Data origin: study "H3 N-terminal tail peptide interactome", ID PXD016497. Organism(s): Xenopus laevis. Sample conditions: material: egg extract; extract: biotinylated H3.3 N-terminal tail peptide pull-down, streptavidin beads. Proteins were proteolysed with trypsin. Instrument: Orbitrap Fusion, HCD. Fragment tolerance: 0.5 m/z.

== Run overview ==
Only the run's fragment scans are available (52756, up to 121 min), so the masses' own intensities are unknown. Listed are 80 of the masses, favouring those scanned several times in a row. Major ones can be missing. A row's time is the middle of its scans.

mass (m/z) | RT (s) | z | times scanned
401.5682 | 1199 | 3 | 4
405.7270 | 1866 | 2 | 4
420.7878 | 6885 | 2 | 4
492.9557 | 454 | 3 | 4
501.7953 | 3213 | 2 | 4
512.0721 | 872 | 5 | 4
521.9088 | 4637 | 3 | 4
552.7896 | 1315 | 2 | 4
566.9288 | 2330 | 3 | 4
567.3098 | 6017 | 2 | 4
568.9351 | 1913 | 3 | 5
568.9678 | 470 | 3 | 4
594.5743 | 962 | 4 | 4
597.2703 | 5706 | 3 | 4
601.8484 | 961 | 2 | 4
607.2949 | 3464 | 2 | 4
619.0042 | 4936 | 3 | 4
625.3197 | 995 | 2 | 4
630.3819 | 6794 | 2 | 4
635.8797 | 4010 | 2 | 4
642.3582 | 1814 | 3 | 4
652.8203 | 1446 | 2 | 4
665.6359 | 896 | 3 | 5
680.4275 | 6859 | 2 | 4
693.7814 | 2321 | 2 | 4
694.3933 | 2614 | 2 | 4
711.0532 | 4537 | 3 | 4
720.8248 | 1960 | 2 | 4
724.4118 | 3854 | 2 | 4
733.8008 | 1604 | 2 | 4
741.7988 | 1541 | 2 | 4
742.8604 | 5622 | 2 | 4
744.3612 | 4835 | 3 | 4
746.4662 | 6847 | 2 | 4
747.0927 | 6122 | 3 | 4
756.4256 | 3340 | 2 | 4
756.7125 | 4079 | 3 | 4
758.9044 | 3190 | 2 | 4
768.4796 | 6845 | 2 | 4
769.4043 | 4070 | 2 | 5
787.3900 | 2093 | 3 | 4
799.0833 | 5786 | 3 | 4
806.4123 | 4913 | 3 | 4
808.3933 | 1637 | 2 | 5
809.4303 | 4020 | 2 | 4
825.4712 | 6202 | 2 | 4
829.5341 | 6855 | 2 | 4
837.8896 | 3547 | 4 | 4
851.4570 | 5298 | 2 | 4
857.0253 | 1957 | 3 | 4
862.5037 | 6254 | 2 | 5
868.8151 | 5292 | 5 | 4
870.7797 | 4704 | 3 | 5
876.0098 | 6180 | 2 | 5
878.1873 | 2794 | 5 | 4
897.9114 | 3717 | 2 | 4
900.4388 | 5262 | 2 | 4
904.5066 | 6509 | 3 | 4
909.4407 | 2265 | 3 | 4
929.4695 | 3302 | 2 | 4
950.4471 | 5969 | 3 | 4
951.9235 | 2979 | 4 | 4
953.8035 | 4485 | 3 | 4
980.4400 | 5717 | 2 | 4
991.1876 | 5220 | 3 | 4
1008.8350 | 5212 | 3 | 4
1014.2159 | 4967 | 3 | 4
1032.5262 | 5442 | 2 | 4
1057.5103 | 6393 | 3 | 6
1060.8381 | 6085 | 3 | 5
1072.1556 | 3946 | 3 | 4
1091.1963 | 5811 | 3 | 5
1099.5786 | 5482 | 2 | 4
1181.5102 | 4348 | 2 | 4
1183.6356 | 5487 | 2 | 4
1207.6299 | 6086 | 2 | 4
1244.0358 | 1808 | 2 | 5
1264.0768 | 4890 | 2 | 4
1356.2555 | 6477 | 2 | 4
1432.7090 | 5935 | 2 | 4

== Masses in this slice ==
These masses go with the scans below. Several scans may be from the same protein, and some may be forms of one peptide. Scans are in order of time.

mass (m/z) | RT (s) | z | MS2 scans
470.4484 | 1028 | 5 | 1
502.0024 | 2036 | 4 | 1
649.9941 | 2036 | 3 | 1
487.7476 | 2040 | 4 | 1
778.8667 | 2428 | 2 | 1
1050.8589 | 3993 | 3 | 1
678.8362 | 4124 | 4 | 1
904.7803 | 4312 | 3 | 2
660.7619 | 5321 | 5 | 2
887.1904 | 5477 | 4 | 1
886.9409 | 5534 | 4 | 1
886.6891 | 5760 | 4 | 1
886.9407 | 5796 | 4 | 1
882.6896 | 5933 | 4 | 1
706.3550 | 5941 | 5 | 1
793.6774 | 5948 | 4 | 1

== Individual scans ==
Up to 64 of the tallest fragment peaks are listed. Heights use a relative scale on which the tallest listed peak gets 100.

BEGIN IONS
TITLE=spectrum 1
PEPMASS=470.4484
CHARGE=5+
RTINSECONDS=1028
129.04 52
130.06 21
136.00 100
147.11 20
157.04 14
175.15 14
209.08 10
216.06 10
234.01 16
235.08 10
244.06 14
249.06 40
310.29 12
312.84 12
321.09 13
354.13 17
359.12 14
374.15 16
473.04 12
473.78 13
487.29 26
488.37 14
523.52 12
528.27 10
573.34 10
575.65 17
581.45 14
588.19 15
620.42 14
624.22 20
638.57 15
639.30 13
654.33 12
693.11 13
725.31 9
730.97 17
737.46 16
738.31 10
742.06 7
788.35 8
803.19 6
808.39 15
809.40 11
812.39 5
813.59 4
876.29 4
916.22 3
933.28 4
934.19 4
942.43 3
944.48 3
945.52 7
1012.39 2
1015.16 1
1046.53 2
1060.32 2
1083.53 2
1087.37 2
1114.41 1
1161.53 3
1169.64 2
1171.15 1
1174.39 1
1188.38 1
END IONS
Peak labels: 147.11 [y1 +K], 374.15 [y3 +AR], 487.29 [y4 +L], 244.06 [y4²⁺], 624.22 [y5 +H], 312.84 [y5²⁺], 737.46 [y6 +L], 808.39 [y7 +A], 945.52 [y8 +H], 1046.53 [y9 +T], 1161.53 [y10 +D], 581.45 [y10²⁺], 639.30 [y11²⁺ +D], 730.97 [y13²⁺ +AL], 812.39 [y14²⁺ +Y], 216.06 [b2 +KS], 588.19 [b6], 725.31 [b7 +H], 575.65 [b16³⁺], 129.04 [y1-H2O], 354.13 [b4-H2O], 942.43 [b9-NH3], 473.04 [b5 or y8²⁺], 136.00 [imm. Y], 738.31 [y6 isotope]
Likeliest peptide: KSGVTDHYALDDTHALHLARK, probability 99%
Source protein: Methylcrotonoyl-CoA carboxylase beta chain, mitochondrial (mccc2.S, A2VD97)

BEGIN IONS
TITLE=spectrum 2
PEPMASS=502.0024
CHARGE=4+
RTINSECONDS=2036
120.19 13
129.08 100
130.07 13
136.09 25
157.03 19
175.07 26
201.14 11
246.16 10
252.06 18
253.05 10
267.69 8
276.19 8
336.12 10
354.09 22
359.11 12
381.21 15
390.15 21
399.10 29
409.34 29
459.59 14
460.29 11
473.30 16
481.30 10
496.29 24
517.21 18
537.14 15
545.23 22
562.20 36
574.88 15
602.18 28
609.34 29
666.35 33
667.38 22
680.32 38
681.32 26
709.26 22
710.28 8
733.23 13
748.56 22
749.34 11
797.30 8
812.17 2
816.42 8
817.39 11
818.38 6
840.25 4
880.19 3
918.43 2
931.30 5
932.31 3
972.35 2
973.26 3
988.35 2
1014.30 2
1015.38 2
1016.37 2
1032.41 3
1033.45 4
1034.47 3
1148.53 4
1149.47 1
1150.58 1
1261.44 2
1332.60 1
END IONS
Peak labels: 175.07 [y1 +R], 246.16 [y2 +A], 359.11 [y3 +L], 496.29 [y4 +H], 609.34 [y5 +L], 680.32 [y6 +A], 817.39 [y7 +H], 409.34 [y7²⁺], 918.43 [y8 +T], 1033.45 [y9 +D], 517.21 [y9²⁺], 1148.53 [y10 +D], 574.88 [y10²⁺], 1332.60 [y12 +AL], 748.56 [y13²⁺ +Y], 545.23 [y14³⁺ +H], 157.03 [b2 +GV], 972.35 [b9], 129.08 [a2], 136.09 [imm. Y], 818.38 [y7 isotope], 1034.47 [y9 isotope], 1149.47 [y10 isotope]
Likeliest peptide: GVTDHYALDDTHALHLAR, probability 99%
Source protein: Methylcrotonoyl-CoA carboxylase beta chain, mitochondrial (mccc2.S, A2VD97)

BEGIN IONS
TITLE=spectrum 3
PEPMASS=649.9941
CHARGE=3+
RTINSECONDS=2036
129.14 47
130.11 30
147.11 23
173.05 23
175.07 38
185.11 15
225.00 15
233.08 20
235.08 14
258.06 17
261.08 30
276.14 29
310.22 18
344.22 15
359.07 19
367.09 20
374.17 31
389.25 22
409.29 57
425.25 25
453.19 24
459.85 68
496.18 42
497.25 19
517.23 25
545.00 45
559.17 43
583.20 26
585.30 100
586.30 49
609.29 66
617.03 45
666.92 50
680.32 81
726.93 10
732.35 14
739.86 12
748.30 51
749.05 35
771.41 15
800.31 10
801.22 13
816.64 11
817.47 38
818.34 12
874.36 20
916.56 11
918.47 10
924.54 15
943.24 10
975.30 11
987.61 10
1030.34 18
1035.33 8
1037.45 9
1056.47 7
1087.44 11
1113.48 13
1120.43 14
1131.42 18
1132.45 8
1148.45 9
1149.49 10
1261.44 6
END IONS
Compared with scan 2, the neutral mass is about 57.02 Da lighter. The peaks in common include that scan's y6, y7, y7²⁺, y8, y9²⁺, y10, y13²⁺ and y14³⁺.
Peak labels: 175.07 [y1 +R], 359.07 [y3 +LA], 496.18 [y4 +H], 609.29 [y5 +L], 680.32 [y6 +A], 817.47 [y7 +H], 409.29 [y7²⁺], 918.47 [y8 +T], 459.85 [y8²⁺], 517.23 [y9²⁺ +D], 1148.45 [y10 +D], 1261.44 [y11 +L], 666.92 [y12²⁺ +A], 748.30 [y13²⁺ +Y], 545.00 [y14³⁺ +H], 874.36 [y15²⁺ +D], 617.03 [y16³⁺ +T], 453.19 [b4], 344.22 [b6²⁺ +YA], 800.31 [b7 +L], 1030.34 [b9 +DD], 1131.42 [b10 +T], 726.93 [b13²⁺ +HAL], 173.05 [a2], 497.25 [y4 isotope], 818.34 [y7 isotope], 1132.45 [b10 isotope]
Likeliest peptide: VTDHYALDDTHALHLAR, probability 99%
Source protein: Methylcrotonoyl-CoA carboxylase beta chain, mitochondrial (mccc2.S, A2VD97)

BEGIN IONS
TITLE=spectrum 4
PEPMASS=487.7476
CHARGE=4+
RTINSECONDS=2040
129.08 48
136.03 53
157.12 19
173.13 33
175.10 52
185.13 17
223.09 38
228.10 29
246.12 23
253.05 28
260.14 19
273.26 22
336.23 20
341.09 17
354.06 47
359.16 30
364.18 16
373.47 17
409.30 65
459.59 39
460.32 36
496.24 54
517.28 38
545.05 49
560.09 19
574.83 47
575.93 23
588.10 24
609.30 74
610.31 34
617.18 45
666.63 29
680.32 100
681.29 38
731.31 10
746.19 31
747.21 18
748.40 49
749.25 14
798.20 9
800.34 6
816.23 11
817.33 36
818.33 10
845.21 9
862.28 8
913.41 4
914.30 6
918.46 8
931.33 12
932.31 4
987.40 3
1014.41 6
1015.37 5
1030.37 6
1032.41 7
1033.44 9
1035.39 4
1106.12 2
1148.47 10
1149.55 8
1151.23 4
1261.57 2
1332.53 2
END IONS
Same neutral mass as scan 3, at another charge and at about the same time. Recurring here: scan 3's y8²⁺, y9²⁺, y10, y11, y12²⁺, y13²⁺, y14³⁺ and y16³⁺.
Peak labels: 175.10 [y1 +R], 246.12 [y2 +A], 359.16 [y3 +L], 496.24 [y4 +H], 609.30 [y5 +L], 680.32 [y6 +A], 817.33 [y7 +H], 409.30 [y7²⁺], 918.46 [y8 +T], 459.59 [y8²⁺], 1033.44 [y9 +D], 517.28 [y9²⁺], 1148.47 [y10 +D], 574.83 [y10²⁺], 1261.57 [y11 +L], 1332.53 [y12 +A], 666.63 [y12²⁺], 748.40 [y13²⁺ +Y], 545.05 [y14³⁺ +H], 617.18 [y16³⁺ +TD], 800.34 [b7], 1030.37 [b9 +DD], 157.12 [y1-H2O], 228.10 [y2-H2O], 173.13 [a2], 341.09 [y3-H2O or y6²⁺], 136.03 [imm. Y], 610.31 [y5 isotope], 681.29 [y6 isotope], 818.33 [y7 isotope], 1149.55 [y10 isotope]
Likeliest peptide: VTDHYALDDTHALHLAR, probability 99%
Source protein: Methylcrotonoyl-CoA carboxylase beta chain, mitochondrial (mccc2.S, A2VD97)

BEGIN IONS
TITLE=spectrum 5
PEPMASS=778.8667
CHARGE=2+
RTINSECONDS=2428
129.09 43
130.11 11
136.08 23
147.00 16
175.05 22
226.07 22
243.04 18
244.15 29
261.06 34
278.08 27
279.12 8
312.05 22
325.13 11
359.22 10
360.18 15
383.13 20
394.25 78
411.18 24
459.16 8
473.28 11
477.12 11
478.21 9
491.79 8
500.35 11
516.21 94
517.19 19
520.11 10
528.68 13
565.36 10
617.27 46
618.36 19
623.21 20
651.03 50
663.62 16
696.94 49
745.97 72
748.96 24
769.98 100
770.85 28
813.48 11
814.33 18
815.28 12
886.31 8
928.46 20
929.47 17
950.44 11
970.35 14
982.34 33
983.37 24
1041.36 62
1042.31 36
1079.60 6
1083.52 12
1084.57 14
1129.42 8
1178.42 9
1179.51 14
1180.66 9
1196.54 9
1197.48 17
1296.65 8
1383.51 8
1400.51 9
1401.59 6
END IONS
Peak labels: 175.05 [y1 +R], 516.21 [y4 +HFG], 394.25 [y6²⁺ +RD], 500.35 [y8²⁺ +PD], 623.21 [y10²⁺ +VF], 312.05 [b3 +(pyro)-QAE], 411.18 [b4 +V], 1041.36 [b9], 1178.42 [b10 +H], 982.34 [y8-NH3], 1129.42 [y9-NH3], 383.13 [a4], 769.98 [precursor-H2O²⁺], 517.19 [y4 isotope], 983.37 [y8-NH3 isotope], 1042.31 [b9 isotope]
Likeliest peptide: (pyro)-QAEVFPDRDHFGR, probability 99%
Source protein: Methylcrotonoyl-CoA carboxylase beta chain, mitochondrial (mccc2.S, A2VD97)

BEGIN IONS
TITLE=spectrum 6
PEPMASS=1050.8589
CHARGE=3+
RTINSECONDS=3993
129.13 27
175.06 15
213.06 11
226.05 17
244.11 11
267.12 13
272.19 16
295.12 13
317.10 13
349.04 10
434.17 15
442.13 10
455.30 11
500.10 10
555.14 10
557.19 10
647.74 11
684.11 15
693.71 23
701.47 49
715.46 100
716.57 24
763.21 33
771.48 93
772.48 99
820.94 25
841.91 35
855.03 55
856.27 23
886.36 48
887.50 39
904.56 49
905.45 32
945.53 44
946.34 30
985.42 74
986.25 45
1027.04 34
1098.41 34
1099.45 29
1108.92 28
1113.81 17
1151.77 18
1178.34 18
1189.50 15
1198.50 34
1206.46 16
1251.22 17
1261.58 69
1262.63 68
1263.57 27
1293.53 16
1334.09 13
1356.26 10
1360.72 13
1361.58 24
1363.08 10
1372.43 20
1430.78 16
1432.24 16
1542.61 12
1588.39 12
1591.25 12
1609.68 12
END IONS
Peak labels: 175.06 [y1 +R], 272.19 [y2 +P], 771.48 [y8], 886.36 [y9 +D], 985.42 [y10 +V], 1098.41 [y11 +L], 1261.58 [y12 +Y], 1360.72 [y13 +V], 1372.43 [y25²⁺], 715.46 [b12²⁺], 1542.61 [b13 +L], 945.53 [b16²⁺ +PC(triox)V], 1027.04 [b17²⁺ +Y], 986.25 [y10 isotope], 1099.45 [y11 isotope]
Likeliest peptide: HLRAQEIAMQNHLPC(triox)VYLVDSGGANLPR, probability 85%
Source protein: Methylcrotonoyl-CoA carboxylase beta chain, mitochondrial (mccc2.S, A2VD97)

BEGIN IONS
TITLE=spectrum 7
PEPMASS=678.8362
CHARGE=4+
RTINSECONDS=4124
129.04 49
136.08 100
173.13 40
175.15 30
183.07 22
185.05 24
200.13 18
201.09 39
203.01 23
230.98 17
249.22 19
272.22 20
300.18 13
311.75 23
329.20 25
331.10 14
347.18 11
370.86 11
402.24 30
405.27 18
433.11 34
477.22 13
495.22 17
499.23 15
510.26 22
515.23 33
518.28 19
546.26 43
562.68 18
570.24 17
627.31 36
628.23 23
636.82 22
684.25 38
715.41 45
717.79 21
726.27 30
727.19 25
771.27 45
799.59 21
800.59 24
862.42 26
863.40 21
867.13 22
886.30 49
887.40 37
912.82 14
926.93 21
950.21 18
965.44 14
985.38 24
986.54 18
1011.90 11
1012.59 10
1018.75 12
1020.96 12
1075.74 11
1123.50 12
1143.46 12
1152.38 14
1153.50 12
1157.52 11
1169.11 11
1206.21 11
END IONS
Relative to scan 6, the neutral mass is about 438.24 Da lighter. Shared peaks include scan 6's y1, y8, y9 and y10. Moved by the same mass, divided by the ion's charge: scan 6's b16²⁺ to 726.27 (b13²⁺ here).
Peak labels: 175.15 [y1 +R], 499.23 [y4 +NLP], 570.24 [y5 +A], 627.31 [y6 +G], 684.25 [y7 +G], 771.27 [y8 +S], 886.30 [y9 +D], 985.38 [y10 +V], 200.13 [b2 +AQ], 1152.38 [b10], 726.27 [b13²⁺ +PCV], 495.22 [b5-H2O], 136.08 [imm. Y], 986.54 [y10 isotope], 1153.50 [b10 isotope]
Likeliest peptide: AQEIAM(ox)QNHLPCVYLVDSGGANLPR, probability 99%
Source protein: Methylcrotonoyl-CoA carboxylase beta chain, mitochondrial (mccc2.S, A2VD97)

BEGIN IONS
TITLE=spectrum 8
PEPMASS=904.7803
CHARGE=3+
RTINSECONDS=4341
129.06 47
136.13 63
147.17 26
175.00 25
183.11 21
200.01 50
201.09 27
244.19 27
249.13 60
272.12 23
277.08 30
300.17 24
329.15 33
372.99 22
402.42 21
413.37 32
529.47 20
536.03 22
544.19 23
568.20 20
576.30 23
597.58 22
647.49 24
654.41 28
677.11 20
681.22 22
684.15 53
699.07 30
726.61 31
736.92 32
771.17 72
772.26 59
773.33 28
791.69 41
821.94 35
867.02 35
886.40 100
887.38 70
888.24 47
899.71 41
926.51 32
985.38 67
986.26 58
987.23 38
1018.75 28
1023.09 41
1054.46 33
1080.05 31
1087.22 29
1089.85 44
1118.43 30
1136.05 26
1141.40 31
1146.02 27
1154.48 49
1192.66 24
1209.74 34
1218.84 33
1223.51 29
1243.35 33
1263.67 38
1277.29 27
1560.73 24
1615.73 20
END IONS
Same neutral mass as scan 7, in a different charge state, but 4 min later. The peaks in common include scan 7's b2, b13²⁺, y1, y7, y8, y9 and y10.
Peak labels: 175.00 [y1 +R], 272.12 [y2 +P], 684.15 [y7], 771.17 [y8 +S], 886.40 [y9 +D], 985.38 [y10 +V], 681.22 [y13²⁺ +VYL], 1560.73 [y15 +PC], 1136.05 [y21²⁺], 1192.66 [y22²⁺ +I], 200.01 [b2 +AQ], 329.15 [b3 +E], 677.11 [b12²⁺], 726.61 [b13²⁺ +V], 183.11 [b2-NH3], 136.13 [imm. Y], 887.38 [y9 isotope]
Likeliest peptide: AQEIAM(ox)QNHLPCVYLVDSGGANLPR, probability 70%
Source protein: Methylcrotonoyl-CoA carboxylase beta chain, mitochondrial (mccc2.S, A2VD97), if the peptide is right

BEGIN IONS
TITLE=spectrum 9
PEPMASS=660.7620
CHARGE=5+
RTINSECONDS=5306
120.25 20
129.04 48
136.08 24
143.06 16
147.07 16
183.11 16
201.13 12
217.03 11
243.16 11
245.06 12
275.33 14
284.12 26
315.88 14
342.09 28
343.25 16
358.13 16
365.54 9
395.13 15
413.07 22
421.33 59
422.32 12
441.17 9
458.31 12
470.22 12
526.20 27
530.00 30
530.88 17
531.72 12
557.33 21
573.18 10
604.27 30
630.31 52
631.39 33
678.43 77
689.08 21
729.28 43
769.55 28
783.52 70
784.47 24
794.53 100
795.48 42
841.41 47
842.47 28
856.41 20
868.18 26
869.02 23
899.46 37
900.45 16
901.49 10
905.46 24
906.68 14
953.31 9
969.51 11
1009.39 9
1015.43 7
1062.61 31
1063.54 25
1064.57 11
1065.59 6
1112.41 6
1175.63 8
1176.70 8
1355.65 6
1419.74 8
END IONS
Peak labels: 147.07 [y1 +K], 630.31 [y6], 315.88 [y6²⁺], 729.28 [y7 +V], 842.47 [y8 +I], 899.46 [y9 +G], 1062.61 [y10 +Y], 1175.63 [y11 +L], 1419.74 [y13 +DE], 794.53 [y15²⁺ +PA], 530.00 [y15³⁺], 868.18 [y16²⁺ +F], 458.31 [b4], 557.33 [b5 +V], 1355.65 [b12], 678.43 [b12²⁺], 783.52 [b14²⁺ +PL], 905.46 [b16²⁺ +FP], 604.27 [b16³⁺], 1009.39 [b28³⁺], 129.04 [y1-H2O], 441.17 [b4-NH3], 573.18 [y5 or y16-H2O³⁺], 136.08 [imm. Y], 900.45 [y9 isotope], 1063.54 [y10 isotope]
Likeliest peptide: KTLDVTVEKPEDPLFPADELYGIVGANLKK, probability 99%
Source protein: Methylcrotonoyl-CoA carboxylase beta chain, mitochondrial (mccc2.S, A2VD97)

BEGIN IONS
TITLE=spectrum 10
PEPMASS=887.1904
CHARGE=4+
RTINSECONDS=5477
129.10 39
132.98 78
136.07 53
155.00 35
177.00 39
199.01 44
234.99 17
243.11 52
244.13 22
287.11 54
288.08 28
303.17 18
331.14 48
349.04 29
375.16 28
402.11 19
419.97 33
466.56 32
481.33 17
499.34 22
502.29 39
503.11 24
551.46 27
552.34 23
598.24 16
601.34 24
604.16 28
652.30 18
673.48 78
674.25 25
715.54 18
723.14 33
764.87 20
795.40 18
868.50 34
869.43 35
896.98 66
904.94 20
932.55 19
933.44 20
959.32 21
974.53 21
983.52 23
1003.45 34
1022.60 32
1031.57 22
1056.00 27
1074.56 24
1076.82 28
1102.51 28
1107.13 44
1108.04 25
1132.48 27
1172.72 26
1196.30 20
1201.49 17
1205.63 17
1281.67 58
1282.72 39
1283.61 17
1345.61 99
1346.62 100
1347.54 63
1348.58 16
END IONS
Peak labels: 303.17 [y2 +RK], 402.11 [y3 +V], 715.54 [y6 +SII], 959.32 [y8 +DE], 1345.61 [y12], 723.14 [y13²⁺ +V], 868.50 [y16²⁺ +GAY], 896.98 [y17²⁺ +G], 604.16 [b6], 1003.45 [b10], 1102.51 [b11 +V], 1201.49 [b12 +V], 904.94 [b19²⁺], 933.44 [b20²⁺ +G], 129.10 [y1-H2O], 932.55 [b9 or y18²⁺], 136.07 [imm. Y], 1346.62 [y12 isotope]
Likeliest peptide: MSSQGISQIAVVMGSCTAGGAYVPAM(ox)ADESIIVRK with an M+2 precursor, probability 85%
Source protein: Methylcrotonoyl-CoA carboxylase beta chain, mitochondrial (mccc2.S, A2VD97)

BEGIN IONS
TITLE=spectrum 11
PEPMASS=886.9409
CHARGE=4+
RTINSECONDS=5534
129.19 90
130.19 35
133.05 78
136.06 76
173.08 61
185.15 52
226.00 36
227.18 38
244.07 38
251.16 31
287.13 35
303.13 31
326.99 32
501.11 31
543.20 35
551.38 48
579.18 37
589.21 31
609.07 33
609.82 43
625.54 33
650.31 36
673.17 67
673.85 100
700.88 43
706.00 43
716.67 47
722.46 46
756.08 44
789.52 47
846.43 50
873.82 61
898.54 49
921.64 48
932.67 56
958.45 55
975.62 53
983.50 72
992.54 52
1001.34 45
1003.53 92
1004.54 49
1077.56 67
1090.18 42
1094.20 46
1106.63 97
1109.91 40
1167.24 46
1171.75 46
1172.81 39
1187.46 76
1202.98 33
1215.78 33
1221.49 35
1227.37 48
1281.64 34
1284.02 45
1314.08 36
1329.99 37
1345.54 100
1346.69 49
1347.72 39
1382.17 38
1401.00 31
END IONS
Peak labels: 303.13 [y2 +RK], 1345.54 [y12], 983.50 [y19²⁺], 1106.63 [y22²⁺ +GSC], 1221.49 [y24²⁺ +VM], 1003.53 [b10], 932.67 [y18²⁺ or b9], 136.06 [imm. Y], 1004.54 [b10 isotope], 1346.69 [y12 isotope]
Likeliest peptide: MSSQGISQIAVVMGSCTAGGAYVPAM(ox)ADESIIVRK with an M+1 precursor, probability 90%
Source protein: Methylcrotonoyl-CoA carboxylase beta chain, mitochondrial (mccc2.S, A2VD97)

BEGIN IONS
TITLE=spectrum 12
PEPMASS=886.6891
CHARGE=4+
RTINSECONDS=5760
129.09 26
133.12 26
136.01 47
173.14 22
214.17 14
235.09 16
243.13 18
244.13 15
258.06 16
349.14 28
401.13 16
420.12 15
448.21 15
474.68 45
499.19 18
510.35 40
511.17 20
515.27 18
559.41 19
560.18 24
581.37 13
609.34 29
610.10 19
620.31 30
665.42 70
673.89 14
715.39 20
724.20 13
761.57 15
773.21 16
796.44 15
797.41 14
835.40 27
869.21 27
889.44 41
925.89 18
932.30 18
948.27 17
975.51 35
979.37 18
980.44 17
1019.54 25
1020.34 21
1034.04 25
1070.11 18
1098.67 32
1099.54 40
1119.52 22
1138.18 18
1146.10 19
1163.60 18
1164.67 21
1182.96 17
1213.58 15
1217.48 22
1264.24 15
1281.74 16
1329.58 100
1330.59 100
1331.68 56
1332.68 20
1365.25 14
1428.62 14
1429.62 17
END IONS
Peak labels: 515.27 [y4], 581.37 [y10²⁺], 1329.58 [y12 +PA], 665.42 [y12²⁺], 796.44 [y14²⁺ +YV], 889.44 [y17²⁺ +GGA], 1070.11 [y21²⁺], 1098.67 [y22²⁺ +G], 1213.58 [y24²⁺ +VM], 235.09 [b2 +M(ox)S], 620.31 [b6], 835.40 [b8 +SQ], 474.68 [b9²⁺ +I], 1019.54 [b10 +A], 510.35 [b10²⁺], 129.09 [y1-H2O], 715.39 [y6 or y13²⁺], 975.51 [y19²⁺ or y29³⁺], 136.01 [imm. Y], 1330.59 [y12 isotope]
Likeliest peptide: M(ox)SSQGISQIAVVMGSCTAGGAYVPAMADESIIVRK, probability 99%
Source protein: Methylcrotonoyl-CoA carboxylase beta chain, mitochondrial (mccc2.S, A2VD97)

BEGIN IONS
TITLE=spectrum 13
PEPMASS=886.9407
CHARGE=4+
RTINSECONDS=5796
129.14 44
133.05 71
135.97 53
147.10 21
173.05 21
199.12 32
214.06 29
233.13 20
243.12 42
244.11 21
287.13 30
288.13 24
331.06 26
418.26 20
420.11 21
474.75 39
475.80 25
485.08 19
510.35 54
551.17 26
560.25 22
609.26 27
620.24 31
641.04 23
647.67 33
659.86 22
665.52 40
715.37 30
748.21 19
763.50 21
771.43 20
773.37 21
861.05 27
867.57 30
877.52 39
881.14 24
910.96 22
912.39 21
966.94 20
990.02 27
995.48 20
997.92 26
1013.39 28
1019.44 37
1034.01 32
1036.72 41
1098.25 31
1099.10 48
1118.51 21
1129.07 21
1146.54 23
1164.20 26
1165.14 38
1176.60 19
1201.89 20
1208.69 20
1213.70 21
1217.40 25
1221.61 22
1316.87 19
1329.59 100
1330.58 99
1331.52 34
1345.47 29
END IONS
Peak labels: 147.10 [y1 +K], 715.37 [y6], 1329.59 [y12], 665.52 [y12²⁺], 1164.20 [y23²⁺], 1213.70 [y24²⁺ +V], 620.24 [b6], 418.26 [b8²⁺ +SQ], 1019.44 [b10 +IA], 510.35 [b10²⁺], 1118.51 [b11 +V], 1217.40 [b12 +V], 129.14 [y1-H2O], 1013.39 [y30³⁺ or y9-NH3], 135.97 [imm. Y], 1330.58 [y12 isotope]
Likeliest peptide: M(ox)SSQGISQIAVVMGSCTAGGAYVPAMADESIIVRK with an M+1 precursor, probability 90%
Source protein: Methylcrotonoyl-CoA carboxylase beta chain, mitochondrial (mccc2.S, A2VD97)

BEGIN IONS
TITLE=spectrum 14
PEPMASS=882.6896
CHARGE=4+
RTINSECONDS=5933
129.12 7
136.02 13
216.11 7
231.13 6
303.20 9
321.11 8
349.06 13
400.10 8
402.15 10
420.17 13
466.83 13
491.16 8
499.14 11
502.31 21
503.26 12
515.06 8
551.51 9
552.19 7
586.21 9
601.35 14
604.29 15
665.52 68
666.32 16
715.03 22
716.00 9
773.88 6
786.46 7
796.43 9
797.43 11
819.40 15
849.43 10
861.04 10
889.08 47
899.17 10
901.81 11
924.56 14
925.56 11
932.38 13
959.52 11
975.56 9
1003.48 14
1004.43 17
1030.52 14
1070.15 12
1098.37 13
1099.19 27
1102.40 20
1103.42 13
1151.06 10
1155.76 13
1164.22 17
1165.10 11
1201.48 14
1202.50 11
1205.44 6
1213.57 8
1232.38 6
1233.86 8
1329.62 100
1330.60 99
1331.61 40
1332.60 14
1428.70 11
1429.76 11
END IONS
Relative to scan 12, this peptide measures about 16.00 Da lighter. Shared peaks include scan 12's y4, y12, y12²⁺, y14²⁺, y17²⁺, y21²⁺ and y24²⁺. Shifted by that mass, divided by the ion's charge: scan 12's b6 to 604.29, b8 to 819.40, b9²⁺ to 466.83, b10 to 1003.48, b10²⁺ to 502.31.
Peak labels: 303.20 [y2 +RK], 402.15 [y3 +V], 515.06 [y4 +I], 959.52 [y8], 1030.52 [y9 +A], 1232.38 [y11 +AM], 1329.62 [y12 +P], 665.52 [y12²⁺], 1428.70 [y13 +V], 715.03 [y13²⁺], 796.43 [y14²⁺ +Y], 889.08 [y17²⁺ +GGA], 1070.15 [y21²⁺], 1164.22 [y23²⁺ +MG], 1213.57 [y24²⁺ +V], 491.16 [b5], 604.29 [b6 +I], 819.40 [b8 +SQ], 932.38 [b9 +I], 466.83 [b9²⁺], 1003.48 [b10 +A], 502.31 [b10²⁺], 1102.40 [b11 +V], 1201.48 [b12 +V], 129.12 [y1-H2O], 586.21 [b6-H2O], 924.56 [y18²⁺ or b20-H2O²⁺], 136.02 [imm. Y], 1103.42 [b11 isotope], 1202.50 [b12 isotope], 1330.60 [y12 isotope], 1429.76 [y13 isotope]
Likeliest peptide: MSSQGISQIAVVMGSCTAGGAYVPAMADESIIVRK, probability 99%
Source protein: Methylcrotonoyl-CoA carboxylase beta chain, mitochondrial (mccc2.S, A2VD97)

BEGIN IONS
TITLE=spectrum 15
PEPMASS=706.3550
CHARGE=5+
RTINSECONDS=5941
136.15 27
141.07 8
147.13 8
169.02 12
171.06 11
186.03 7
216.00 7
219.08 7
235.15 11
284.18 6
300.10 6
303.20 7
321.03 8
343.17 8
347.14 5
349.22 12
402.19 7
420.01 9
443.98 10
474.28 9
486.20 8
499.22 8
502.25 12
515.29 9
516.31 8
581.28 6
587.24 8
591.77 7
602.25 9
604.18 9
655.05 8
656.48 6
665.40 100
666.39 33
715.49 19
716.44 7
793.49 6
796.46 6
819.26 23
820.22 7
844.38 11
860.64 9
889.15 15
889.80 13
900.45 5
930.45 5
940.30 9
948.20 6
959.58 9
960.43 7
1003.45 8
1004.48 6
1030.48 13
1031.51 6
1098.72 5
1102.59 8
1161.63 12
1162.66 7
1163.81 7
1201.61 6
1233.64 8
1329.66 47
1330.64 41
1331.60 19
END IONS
The same neutral mass as scan 14, at another charge and at about the same time. Recurring here: scan 14's y3, y4, y8, y9, y12, y12²⁺, y14²⁺ and y17²⁺.
Peak labels: 147.13 [y1 +K], 303.20 [y2 +R], 402.19 [y3 +V], 515.29 [y4 +I], 715.49 [y6 +SI], 844.38 [y7 +E], 959.58 [y8 +D], 1030.48 [y9 +A], 1161.63 [y10 +M], 581.28 [y10²⁺], 1329.66 [y12 +PA], 665.40 [y12²⁺], 796.46 [y14²⁺ +YV], 889.15 [y17²⁺ +GGA], 1098.72 [y22²⁺], 219.08 [b2 +MS], 604.18 [b6], 819.26 [b8 +SQ], 1003.45 [b10 +IA], 502.25 [b10²⁺], 1102.59 [b11 +V], 1201.61 [b12 +V], 587.24 [b6-NH3 or y17-H2O³⁺], 136.15 [imm. Y], 716.44 [y6 isotope], 820.22 [b8 isotope], 960.43 [y8 isotope], 1031.51 [y9 isotope], 1162.66 [y10 isotope], 1330.64 [y12 isotope]
Likeliest peptide: MSSQGISQIAVVMGSCTAGGAYVPAMADESIIVRK, probability 99%
Source protein: Methylcrotonoyl-CoA carboxylase beta chain, mitochondrial (mccc2.S, A2VD97)

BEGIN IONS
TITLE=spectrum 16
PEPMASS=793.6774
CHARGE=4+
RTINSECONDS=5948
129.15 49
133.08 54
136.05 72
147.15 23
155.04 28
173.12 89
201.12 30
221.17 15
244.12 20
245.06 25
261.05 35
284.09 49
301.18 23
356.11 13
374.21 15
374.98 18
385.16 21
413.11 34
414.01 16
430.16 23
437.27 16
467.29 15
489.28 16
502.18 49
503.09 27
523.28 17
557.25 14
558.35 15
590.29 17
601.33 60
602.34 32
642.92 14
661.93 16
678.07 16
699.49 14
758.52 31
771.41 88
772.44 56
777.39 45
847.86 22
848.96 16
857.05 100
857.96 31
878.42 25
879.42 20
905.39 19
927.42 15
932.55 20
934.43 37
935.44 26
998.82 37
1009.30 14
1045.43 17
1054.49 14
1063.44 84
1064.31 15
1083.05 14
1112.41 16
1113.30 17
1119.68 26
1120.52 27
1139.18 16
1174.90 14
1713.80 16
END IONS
Compared with scan 9, the neutral mass is about 128.09 Da lighter. Recurring here: that scan's b5, b16²⁺ and y1. Moved by the same mass: that scan's y6 to 502.18 (y5 here), y7 to 601.33 (y6 here), y9 to 771.41 (y8 here), y10 to 934.43 (y9 here).
Peak labels: 147.15 [y1 +K], 374.21 [y3 +NL], 502.18 [y5 +GA], 601.33 [y6 +V], 301.18 [y6²⁺], 771.41 [y8 +GI], 934.43 [y9 +Y], 557.25 [b5], 857.05 [b15²⁺], 905.39 [b16²⁺ +P], 998.82 [b18²⁺ +AD], 1063.44 [b19²⁺ +E], 1119.68 [b20²⁺ +L], 129.15 [y1-H2O], 356.11 [y3-H2O], 847.86 [b15-H2O²⁺], 430.16 [a4], 1009.30 [b28³⁺ or y28-H2O³⁺], 1054.49 [b19-NH3²⁺ or b19-H2O²⁺], 136.05 [imm. Y], 772.44 [y8 isotope], 935.44 [y9 isotope]
Likeliest peptide: KTLDVTVEKPEDPLFPADELYGIVGANLK, probability 90%
Source protein: Methylcrotonoyl-CoA carboxylase beta chain, mitochondrial (mccc2.S, A2VD97)

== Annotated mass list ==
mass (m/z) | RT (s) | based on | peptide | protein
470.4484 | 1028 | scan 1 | KSGVTDHYALDDTHALHLARK | mccc2.S
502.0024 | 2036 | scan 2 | GVTDHYALDDTHALHLAR | mccc2.S
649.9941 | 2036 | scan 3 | VTDHYALDDTHALHLAR | mccc2.S
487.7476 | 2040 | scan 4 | VTDHYALDDTHALHLAR | mccc2.S
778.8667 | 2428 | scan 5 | (pyro)-QAEVFPDRDHFGR | mccc2.S
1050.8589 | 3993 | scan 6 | HLRAQEIAMQNHLPC(triox)VYLVDSGGANLPR | mccc2.S
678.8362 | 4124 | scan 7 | AQEIAM(ox)QNHLPCVYLVDSGGANLPR | mccc2.S
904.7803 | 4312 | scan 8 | AQEIAM(ox)QNHLPCVYLVDSGGANLPR (uncertain) | mccc2.S, if the peptide is right
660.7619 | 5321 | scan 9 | KTLDVTVEKPEDPLFPADELYGIVGANLKK | mccc2.S
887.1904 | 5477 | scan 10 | MSSQGISQIAVVMGSCTAGGAYVPAM(ox)ADESIIVRK with an M+2 precursor | mccc2.S
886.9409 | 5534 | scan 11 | MSSQGISQIAVVMGSCTAGGAYVPAM(ox)ADESIIVRK with an M+1 precursor | mccc2.S
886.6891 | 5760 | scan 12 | M(ox)SSQGISQIAVVMGSCTAGGAYVPAMADESIIVRK | mccc2.S
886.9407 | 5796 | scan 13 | M(ox)SSQGISQIAVVMGSCTAGGAYVPAMADESIIVRK with an M+1 precursor | mccc2.S
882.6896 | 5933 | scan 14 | MSSQGISQIAVVMGSCTAGGAYVPAMADESIIVRK | mccc2.S
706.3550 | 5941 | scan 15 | MSSQGISQIAVVMGSCTAGGAYVPAMADESIIVRK | mccc2.S
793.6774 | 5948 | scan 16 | KTLDVTVEKPEDPLFPADELYGIVGANLK | mccc2.S

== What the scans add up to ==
- Scans 1, 2, 3, 4, 5, 6, 7, 9, 10, 11, 12, 13, 14, 15 and 16: 9 peptides of Methylcrotonoyl-CoA carboxylase beta chain, mitochondrial (mccc2.S, A2VD97). These scans cover residues 152-192, 200-234, 268-288 and 297-326 of its 562 residues. Scan 8 may belong here too.